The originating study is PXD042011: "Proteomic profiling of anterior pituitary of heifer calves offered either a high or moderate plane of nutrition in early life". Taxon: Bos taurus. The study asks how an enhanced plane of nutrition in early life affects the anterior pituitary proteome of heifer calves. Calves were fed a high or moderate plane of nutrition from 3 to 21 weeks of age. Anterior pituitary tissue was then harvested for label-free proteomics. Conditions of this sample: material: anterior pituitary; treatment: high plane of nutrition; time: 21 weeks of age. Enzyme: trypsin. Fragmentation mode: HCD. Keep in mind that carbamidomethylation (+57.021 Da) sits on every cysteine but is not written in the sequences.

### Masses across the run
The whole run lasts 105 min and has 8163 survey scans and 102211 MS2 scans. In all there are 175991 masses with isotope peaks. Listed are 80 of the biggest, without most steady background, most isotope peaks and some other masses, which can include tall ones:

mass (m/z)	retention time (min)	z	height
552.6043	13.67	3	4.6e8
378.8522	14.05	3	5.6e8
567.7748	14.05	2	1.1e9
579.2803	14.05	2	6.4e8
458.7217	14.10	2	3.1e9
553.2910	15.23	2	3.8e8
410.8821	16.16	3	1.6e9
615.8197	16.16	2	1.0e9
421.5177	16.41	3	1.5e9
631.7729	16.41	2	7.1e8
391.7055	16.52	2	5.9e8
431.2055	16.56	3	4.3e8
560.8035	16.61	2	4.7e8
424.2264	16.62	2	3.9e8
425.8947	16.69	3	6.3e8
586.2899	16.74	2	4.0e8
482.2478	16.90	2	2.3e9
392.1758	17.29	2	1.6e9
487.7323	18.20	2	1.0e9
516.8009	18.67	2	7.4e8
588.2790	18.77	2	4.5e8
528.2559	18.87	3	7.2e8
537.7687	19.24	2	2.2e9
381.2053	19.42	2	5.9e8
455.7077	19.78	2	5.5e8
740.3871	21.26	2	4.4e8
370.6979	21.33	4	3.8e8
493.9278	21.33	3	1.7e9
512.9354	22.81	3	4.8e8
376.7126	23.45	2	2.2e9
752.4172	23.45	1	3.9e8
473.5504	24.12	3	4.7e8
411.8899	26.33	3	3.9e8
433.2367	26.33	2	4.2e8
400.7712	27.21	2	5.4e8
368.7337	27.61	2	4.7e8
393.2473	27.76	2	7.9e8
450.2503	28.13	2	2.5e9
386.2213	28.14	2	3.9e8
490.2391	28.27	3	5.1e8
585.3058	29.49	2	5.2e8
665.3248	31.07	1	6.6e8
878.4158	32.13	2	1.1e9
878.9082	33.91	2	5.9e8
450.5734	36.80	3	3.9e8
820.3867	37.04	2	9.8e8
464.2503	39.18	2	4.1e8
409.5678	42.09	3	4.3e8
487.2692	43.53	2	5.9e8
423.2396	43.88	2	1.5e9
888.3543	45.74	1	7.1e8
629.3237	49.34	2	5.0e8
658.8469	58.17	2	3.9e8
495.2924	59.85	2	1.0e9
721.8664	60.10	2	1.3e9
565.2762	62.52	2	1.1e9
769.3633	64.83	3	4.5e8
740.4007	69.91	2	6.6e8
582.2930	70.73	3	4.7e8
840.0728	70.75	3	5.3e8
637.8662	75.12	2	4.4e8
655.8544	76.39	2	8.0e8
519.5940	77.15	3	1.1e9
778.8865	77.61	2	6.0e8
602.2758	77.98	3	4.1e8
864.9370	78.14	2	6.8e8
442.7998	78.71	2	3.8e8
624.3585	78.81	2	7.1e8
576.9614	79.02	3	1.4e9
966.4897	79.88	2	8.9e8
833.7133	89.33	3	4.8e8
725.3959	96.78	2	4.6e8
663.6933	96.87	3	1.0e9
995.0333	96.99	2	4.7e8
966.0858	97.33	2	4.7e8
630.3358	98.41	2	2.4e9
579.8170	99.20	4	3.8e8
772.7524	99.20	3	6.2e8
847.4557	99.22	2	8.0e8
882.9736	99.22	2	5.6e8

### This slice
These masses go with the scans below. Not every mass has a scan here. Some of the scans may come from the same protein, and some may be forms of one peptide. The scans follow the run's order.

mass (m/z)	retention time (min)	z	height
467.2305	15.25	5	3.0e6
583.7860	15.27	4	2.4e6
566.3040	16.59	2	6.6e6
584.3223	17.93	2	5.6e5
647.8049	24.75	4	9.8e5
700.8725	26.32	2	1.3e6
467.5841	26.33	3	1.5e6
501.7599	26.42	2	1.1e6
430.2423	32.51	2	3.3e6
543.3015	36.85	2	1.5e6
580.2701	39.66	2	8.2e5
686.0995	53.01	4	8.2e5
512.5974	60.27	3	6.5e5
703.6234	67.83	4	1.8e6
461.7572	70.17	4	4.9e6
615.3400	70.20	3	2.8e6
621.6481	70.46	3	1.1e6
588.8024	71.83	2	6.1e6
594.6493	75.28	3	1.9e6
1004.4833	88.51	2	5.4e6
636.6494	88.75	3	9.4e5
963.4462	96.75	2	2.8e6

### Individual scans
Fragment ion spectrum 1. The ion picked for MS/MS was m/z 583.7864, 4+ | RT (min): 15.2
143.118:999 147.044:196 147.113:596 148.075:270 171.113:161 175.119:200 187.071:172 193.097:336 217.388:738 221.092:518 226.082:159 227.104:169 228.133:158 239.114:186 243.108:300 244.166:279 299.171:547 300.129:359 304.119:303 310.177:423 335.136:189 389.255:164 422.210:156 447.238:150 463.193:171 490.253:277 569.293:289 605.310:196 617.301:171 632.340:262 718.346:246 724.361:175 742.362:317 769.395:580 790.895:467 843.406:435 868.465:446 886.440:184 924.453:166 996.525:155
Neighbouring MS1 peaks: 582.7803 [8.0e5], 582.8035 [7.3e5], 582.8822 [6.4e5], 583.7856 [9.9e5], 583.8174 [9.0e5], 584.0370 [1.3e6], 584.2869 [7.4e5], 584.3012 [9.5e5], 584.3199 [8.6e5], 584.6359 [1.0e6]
Sequence: YGNQVGEHTLGPVHTHSAHYK (0.99)
Protein: Primary amine oxidase, liver isozyme (Q29437)
Fragment matches: y1 at 147.113, b2 at 221.092, y7 at 843.406, y2 at 310.177, internal-GNQ at 300.129, a2 at 193.097, y6 at 742.362, y5 at 605.310, b3 at 335.136, y6-H2O at 724.361, y11++ at 617.301, b4 at 463.193, y7++ at 422.210, y3 at 447.238

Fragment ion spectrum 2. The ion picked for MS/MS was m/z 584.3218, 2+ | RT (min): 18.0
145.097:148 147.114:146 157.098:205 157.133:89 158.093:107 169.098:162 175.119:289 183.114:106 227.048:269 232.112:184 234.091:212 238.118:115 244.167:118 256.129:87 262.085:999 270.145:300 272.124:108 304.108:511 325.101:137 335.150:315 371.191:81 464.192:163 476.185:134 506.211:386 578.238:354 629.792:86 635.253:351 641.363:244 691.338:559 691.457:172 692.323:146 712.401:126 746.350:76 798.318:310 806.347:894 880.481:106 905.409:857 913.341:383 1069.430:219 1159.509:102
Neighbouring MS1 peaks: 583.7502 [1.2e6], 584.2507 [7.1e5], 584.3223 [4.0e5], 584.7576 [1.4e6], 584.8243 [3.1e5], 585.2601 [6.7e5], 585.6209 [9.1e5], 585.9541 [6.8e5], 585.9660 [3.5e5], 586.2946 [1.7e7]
Sequence: LSSPAAPTAQPK (0.90)
Protein: Coiled-coil and C2 domain-containing protein 1A (CC2D1A, A0AAA9S628)
Fragment matches: b3-H2O at 270.145, y6 at 641.363, y1 at 147.114, y7 at 712.401, y2 at 244.167, b2-H2O at 183.114, y9 at 880.481
Probable second peptide in the scan: TCVDINECR [z=2] - y1 at 175.119, b2 at 262.085, y2 at 335.150, y3 at 464.192, b4 at 476.185, y4 at 578.238, y6 at 806.347

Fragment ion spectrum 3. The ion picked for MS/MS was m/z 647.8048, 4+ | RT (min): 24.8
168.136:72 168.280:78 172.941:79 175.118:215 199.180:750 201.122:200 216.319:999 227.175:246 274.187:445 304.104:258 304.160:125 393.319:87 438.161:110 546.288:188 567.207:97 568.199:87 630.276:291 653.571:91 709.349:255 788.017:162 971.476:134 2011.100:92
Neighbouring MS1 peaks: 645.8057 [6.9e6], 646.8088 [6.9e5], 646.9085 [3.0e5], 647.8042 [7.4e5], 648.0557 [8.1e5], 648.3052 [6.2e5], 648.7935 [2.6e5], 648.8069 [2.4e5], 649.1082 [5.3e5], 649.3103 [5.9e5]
Sequence: not identified

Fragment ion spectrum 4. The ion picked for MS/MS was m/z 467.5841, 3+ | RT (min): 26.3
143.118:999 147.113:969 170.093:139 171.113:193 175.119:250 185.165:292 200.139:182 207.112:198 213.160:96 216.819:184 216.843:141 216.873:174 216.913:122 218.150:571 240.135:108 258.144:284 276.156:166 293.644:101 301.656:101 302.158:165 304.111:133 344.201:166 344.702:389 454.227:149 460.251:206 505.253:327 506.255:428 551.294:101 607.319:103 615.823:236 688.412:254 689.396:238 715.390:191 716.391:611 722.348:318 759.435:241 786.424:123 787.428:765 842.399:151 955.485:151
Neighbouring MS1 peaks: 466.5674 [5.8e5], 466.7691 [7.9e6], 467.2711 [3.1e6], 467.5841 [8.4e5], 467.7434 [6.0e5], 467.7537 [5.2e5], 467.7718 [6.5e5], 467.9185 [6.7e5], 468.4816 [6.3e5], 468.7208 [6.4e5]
Sequence: GLEADRQELIEK (0.90)
Protein: Membrane-associated progesterone receptor component 1 (CYB5D2, E1BLU0)
Fragment matches: a2 at 143.118, y1 at 147.113, y2-H2O at 258.144, y6 at 759.435, y10++ at 615.823, b2 at 171.113, y2 at 276.156, y9++ at 551.294

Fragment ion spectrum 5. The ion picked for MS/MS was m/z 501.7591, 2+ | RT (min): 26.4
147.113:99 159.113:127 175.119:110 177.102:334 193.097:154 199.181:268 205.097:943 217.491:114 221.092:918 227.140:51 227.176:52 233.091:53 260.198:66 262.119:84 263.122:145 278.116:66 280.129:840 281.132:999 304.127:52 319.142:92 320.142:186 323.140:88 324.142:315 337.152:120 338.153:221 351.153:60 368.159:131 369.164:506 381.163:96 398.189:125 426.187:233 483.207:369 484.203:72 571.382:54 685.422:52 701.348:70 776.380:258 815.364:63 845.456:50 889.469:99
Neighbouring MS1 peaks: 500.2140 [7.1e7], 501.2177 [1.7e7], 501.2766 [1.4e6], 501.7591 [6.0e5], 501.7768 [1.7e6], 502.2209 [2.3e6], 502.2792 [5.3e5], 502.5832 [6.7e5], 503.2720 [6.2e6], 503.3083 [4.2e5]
Sequence: none found

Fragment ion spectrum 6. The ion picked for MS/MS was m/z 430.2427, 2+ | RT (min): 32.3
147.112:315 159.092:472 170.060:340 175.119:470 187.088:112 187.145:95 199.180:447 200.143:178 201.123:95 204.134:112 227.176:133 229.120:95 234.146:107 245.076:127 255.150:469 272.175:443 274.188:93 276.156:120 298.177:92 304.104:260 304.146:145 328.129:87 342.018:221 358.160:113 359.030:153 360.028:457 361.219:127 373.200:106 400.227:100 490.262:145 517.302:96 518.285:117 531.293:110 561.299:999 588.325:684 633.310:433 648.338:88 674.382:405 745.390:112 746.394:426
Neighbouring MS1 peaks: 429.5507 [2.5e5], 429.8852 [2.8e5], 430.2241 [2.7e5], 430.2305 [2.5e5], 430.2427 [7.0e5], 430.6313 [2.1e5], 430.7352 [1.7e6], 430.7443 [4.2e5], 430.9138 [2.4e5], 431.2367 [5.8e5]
Sequence: ILDELEK (0.40); else LLDEIEK (0.40)
Protein: Utrophin (UTRN, A0AAA9TJR2)
Fragment matches, assuming the first: a2 at 199.180, y5 at 633.310, y6 at 746.394, y1 at 147.112, b2 at 227.176, y2 at 276.156, y4 at 518.285, internal-LDE at 358.160

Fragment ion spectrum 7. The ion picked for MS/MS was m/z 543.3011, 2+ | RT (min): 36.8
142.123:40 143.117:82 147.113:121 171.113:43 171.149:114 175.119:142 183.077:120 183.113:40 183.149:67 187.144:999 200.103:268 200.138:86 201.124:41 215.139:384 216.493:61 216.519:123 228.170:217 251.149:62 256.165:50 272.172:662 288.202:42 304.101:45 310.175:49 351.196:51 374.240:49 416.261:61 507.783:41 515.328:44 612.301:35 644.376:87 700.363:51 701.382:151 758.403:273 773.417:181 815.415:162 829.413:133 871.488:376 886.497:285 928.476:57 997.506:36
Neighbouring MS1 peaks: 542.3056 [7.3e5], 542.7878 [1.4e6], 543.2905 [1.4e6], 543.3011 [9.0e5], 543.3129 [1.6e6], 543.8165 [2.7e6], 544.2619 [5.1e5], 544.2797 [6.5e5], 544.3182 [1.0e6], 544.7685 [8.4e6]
Sequence: AQIEEVLQR (0.99)
Protein: Utrophin (UTRN, A0AAA9TJR2)
Fragment matches: y7 at 886.497, b2 at 200.103, y6 at 773.417, y1 at 175.119, b2-NH3 at 183.077, y5 at 644.376, y3 at 416.261, y4 at 515.328, y8++ at 507.783

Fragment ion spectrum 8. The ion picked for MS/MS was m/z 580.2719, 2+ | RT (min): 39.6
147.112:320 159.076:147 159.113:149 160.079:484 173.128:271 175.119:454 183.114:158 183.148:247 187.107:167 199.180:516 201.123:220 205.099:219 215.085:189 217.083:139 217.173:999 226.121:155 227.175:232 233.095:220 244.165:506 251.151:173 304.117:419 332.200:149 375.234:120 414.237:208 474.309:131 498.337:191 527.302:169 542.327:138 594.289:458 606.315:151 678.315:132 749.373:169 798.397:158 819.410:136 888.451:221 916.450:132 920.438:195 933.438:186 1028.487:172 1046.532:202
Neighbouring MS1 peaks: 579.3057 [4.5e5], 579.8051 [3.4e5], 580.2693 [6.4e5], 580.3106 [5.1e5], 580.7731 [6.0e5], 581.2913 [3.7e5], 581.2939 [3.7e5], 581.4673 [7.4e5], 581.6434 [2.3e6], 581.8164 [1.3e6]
Sequence: MTELYDYPK (0.75)
Protein: Prolyl endopeptidase (PREP, Q9XTA2), if the peptide is right
Fragment matches: y2 at 244.165, y1 at 147.112, b2 at 233.095, a2 at 205.099, b2-H2O at 215.085, y8 at 1028.487, y6 at 798.397

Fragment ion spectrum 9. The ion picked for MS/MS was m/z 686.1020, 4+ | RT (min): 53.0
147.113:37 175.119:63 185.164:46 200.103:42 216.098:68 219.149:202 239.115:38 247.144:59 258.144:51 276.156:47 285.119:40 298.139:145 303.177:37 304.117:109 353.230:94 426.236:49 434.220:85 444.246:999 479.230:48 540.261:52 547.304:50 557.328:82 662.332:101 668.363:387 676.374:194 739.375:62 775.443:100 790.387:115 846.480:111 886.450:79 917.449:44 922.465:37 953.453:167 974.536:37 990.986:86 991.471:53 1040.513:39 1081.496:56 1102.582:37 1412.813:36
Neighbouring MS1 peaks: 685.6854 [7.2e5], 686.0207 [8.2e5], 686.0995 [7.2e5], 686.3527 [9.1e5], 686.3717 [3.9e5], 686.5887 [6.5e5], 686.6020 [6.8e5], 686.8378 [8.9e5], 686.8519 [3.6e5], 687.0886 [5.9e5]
Sequence: RPVPPEVAQQYQDIMQRSQWQR at M+1 (0.90)
Protein: Coiled-coil and C2 domain-containing protein 1A (CC2D1A, A0AAA9S628)
Fragment matches: b6 at 676.374, b8 at 846.480, b7 at 775.443, b3 at 353.230, y1 at 175.119, y2 at 303.177, b9 at 974.536, b10 at 1102.582

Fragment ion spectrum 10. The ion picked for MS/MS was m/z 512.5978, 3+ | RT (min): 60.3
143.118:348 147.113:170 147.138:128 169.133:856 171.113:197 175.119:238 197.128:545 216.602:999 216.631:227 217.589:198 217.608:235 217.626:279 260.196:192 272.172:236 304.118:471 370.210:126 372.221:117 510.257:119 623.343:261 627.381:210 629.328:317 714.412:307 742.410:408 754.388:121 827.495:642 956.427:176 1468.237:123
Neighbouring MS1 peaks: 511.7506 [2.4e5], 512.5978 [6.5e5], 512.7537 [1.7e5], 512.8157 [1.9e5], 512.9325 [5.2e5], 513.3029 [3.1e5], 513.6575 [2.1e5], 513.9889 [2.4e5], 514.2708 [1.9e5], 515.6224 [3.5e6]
Sequence: SGKPPISDMFTDLK (0.90)
Protein: Utrophin (UTRN, A0AAA9TJR2)
Fragment matches: y5 at 623.343, y2 at 260.196, y8 at 956.427, y1 at 147.113, b4 at 370.210, y6 at 754.388

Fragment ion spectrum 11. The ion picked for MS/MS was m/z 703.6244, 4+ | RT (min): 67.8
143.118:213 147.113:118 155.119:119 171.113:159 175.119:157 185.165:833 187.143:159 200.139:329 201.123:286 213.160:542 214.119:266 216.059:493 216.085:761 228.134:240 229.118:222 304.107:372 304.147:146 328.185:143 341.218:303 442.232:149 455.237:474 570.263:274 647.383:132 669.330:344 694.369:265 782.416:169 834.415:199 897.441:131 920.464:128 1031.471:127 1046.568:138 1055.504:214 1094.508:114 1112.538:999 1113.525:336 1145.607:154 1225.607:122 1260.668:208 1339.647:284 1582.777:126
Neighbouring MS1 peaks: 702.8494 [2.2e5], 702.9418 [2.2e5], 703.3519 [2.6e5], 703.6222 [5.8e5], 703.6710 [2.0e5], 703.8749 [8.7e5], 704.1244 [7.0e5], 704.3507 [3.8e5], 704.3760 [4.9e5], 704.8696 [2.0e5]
Sequence: VLQVLHQNNVDLVNIGGTDIVDGNHK (0.99)
Protein: Utrophin (UTRN, A0AAA9TJR2)
Fragment matches: y11 at 1112.538, a2 at 185.165, b2 at 213.160, y4 at 455.237, y6 at 669.330, internal-QV-CO at 200.139, b3 at 341.218, internal-DL-CO at 201.123, y13 at 1339.647, y5 at 570.263, internal-NV at 214.119, internal-QV at 228.134, internal-DL at 229.118, y10 at 1055.504, internal-IG-CO at 143.118, b11 at 1260.668, y7 at 782.416, internal-IG at 171.113, internal-NVDL at 442.232, internal-VDL at 328.185, b9 at 1046.568, y8 at 897.441, y12 at 1225.607, y1 at 147.113, y11-H2O at 1094.508

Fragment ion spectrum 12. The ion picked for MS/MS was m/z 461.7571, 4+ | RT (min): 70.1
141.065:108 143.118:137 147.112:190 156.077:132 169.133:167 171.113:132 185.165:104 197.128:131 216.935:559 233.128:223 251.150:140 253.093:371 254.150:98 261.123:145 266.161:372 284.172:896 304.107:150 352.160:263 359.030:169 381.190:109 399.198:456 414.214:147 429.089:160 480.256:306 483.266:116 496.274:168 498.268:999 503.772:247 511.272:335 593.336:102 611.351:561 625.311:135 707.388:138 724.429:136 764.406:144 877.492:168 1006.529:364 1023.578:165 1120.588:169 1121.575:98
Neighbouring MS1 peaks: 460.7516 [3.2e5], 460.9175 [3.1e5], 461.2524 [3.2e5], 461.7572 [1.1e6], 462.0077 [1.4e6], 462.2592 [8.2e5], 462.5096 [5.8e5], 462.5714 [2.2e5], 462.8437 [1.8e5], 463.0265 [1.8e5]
Sequence: GGPYLHPVGLELLVDHK (0.99)
Protein: Primary amine oxidase, liver isozyme (Q29437)
Fragment matches: y4 at 498.268, y2 at 284.172, y5 at 611.351, y3 at 399.198, y2-H2O at 266.161, internal-DH at 253.093, y4-H2O at 480.256, internal-VDH at 352.160, internal-PY-CO at 233.128, y1 at 147.112, b11 at 1120.588, b10++ at 496.274, internal-PV-CO at 169.133, y9 at 1023.578, internal-YLH at 414.214, internal-PY at 261.123, internal-LH at 251.150, internal-PYLHPV at 707.388, internal-GL-CO at 143.118, y6 at 724.429, b6 at 625.311, internal-GL at 171.113, internal-PV at 197.128, y3-H2O at 381.190, y5-H2O at 593.336, internal-PVG at 254.150

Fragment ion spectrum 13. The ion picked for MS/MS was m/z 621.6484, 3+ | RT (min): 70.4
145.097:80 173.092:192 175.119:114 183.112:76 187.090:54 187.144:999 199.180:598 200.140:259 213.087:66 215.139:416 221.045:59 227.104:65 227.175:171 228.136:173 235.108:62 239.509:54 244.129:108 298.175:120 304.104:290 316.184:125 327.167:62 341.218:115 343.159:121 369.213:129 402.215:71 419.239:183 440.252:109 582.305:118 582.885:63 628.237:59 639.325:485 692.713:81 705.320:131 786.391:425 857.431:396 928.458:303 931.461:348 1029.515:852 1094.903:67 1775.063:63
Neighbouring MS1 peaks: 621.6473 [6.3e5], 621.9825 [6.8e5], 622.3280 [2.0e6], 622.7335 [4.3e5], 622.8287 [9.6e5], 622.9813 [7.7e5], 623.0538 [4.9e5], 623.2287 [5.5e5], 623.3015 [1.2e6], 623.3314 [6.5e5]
Sequence: LINIDFTDPEESRWK (0.60)
Protein: Prolyl endopeptidase (PREP, Q9XTA2), if the peptide is right
Fragment matches: b9 at 1029.515, a2 at 199.180, y7 at 931.461, b2 at 227.175, y11++ at 705.320, internal-NID at 343.159, b3 at 341.218
Probable second peptide in the scan: TITAAFGYPFR [z=2] - y1 at 175.119, b2 at 215.139, b3 at 316.184, y3 at 419.239, y4 at 582.305, y5 at 639.325, y6 at 786.391, y7 at 857.431

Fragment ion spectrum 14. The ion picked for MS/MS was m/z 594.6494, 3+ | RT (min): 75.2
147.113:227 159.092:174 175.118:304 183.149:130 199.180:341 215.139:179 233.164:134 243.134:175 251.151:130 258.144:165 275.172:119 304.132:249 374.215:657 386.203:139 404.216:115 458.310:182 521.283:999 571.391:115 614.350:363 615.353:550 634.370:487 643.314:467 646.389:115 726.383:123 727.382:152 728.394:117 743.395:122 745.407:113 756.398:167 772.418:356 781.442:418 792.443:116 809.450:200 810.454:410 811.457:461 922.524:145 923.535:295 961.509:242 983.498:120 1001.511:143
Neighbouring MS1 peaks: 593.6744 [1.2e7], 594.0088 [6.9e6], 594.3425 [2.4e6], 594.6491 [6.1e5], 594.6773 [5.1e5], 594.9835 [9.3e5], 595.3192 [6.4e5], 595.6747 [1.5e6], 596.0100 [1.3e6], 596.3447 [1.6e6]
Sequence: LHATGYISSAFLFGAAR (0.99)
Protein: Primary amine oxidase, liver isozyme (Q29437)
Fragment matches: y5 at 521.283, y4 at 374.215, y6 at 634.370, b6 at 643.314, y7 at 781.442, y1 at 175.118, b7 at 756.398, b10 at 1001.511, b2 at 251.151, b10-H2O at 983.498
Probable second peptide in the scan: EIRPALELLEPIEQK [z=3] - y1 at 147.113, b2 at 243.134, y2 at 275.172, y3 at 404.216, y5 at 614.350, y6 at 743.395, b7 at 809.450

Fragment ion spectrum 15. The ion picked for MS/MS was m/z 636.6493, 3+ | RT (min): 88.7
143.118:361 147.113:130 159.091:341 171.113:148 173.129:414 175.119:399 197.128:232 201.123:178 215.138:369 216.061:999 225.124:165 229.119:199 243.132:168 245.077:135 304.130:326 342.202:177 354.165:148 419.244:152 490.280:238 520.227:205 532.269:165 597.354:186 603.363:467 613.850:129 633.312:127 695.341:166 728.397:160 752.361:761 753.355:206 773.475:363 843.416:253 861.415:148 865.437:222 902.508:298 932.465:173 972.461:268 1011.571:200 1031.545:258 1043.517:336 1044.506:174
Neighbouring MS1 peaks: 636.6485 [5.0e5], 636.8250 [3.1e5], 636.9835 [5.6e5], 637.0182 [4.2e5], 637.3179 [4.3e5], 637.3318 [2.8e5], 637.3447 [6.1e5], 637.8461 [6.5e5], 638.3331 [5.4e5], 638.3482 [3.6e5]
Sequence: RLPVMMDEALGYLEDR (0.99)
Protein: Dolichyl-phosphate beta-glucosyltransferase (ALG5, A0AAA9RXW3)
Fragment matches: y6 at 752.361, y1 at 175.119, b9 at 1043.517, b8 at 972.461, b7 at 843.416, y7 at 865.437, b5 at 597.354, y5 at 695.341, y4 at 532.269, b6 at 728.397

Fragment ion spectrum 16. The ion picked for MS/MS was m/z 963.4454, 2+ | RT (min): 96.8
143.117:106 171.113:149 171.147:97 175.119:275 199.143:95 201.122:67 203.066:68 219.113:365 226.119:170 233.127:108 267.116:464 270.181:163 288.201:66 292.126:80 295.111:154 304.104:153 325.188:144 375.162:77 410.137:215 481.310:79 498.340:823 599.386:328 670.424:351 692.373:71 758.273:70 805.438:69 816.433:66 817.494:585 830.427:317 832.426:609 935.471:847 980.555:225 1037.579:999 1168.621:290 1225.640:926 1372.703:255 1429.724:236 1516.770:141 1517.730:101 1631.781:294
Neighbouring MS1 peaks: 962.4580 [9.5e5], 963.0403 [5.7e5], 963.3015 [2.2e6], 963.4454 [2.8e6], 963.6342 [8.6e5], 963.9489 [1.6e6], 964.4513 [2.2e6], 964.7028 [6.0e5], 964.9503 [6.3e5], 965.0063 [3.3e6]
Sequence: YMDSGFGMGYFATPLIR (0.99)
Protein: Primary amine oxidase, liver isozyme (Q29437)
Fragment matches: y9 at 1037.579, y11 at 1225.640, y4 at 498.340, y7 at 817.494, a2 at 267.116, internal-FA at 219.113, y6 at 670.424, y5 at 599.386, y15 at 1631.781, y10 at 1168.621, y1 at 175.119, y12 at 1372.703, y13 at 1429.724, y8 at 980.555, b3 at 410.137, b2 at 295.111, y14 at 1516.770, internal-SGF at 292.126, y4-NH3 at 481.310, b7 at 758.273, internal-DS at 203.066, y2 at 288.201

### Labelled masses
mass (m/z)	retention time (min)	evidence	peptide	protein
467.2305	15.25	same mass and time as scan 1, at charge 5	YGNQVGEHTLGPVHTHSAHYK	Primary amine oxidase, liver isozyme (Q29437)
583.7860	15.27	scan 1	YGNQVGEHTLGPVHTHSAHYK	Primary amine oxidase, liver isozyme (Q29437)
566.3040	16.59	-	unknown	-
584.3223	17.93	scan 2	LSSPAAPTAQPK	CC2D1A
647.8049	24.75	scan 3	unknown	-
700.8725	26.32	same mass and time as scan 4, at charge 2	GLEADRQELIEK	CYB5D2
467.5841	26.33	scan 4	GLEADRQELIEK	CYB5D2
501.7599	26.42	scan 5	unknown	-
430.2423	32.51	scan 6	ILDELEK (I or L uncertain)	UTRN
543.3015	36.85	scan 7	AQIEEVLQR	UTRN
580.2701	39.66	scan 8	MTELYDYPK (uncertain)	PREP, if the peptide is right
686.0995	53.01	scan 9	RPVPPEVAQQYQDIMQRSQWQR at M+1	CC2D1A
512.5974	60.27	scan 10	SGKPPISDMFTDLK	UTRN
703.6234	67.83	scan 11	VLQVLHQNNVDLVNIGGTDIVDGNHK	UTRN
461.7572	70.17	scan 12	GGPYLHPVGLELLVDHK	Primary amine oxidase, liver isozyme (Q29437)
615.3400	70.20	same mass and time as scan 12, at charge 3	GGPYLHPVGLELLVDHK	Primary amine oxidase, liver isozyme (Q29437)
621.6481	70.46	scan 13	LINIDFTDPEESRWK (uncertain)	PREP, if the peptide is right
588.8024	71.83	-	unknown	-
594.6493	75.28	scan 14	LHATGYISSAFLFGAAR	Primary amine oxidase, liver isozyme (Q29437)
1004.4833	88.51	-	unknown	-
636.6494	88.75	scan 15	RLPVMMDEALGYLEDR	ALG5
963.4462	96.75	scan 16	YMDSGFGMGYFATPLIR	Primary amine oxidase, liver isozyme (Q29437)

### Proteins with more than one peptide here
- Scans 1, 12, 14 and 16: 4 peptides of Primary amine oxidase, liver isozyme (Q29437). These scans cover residues 235-251, 383-399, 488-504 and 506-526 of its 762 residues.
- Scans 2 and 9: 2 peptides of Coiled-coil and C2 domain-containing protein 1A (CC2D1A, A0AAA9S628). These scans cover residues 483-494 and 900-921 of its 981 residues.
- Scans 6, 7, 10 and 11: 4 peptides of Utrophin (UTRN, A0AAA9TJR2). These scans cover residues 53-66, 101-126, 1679-1685 and 1813-1821 of its 3439 residues.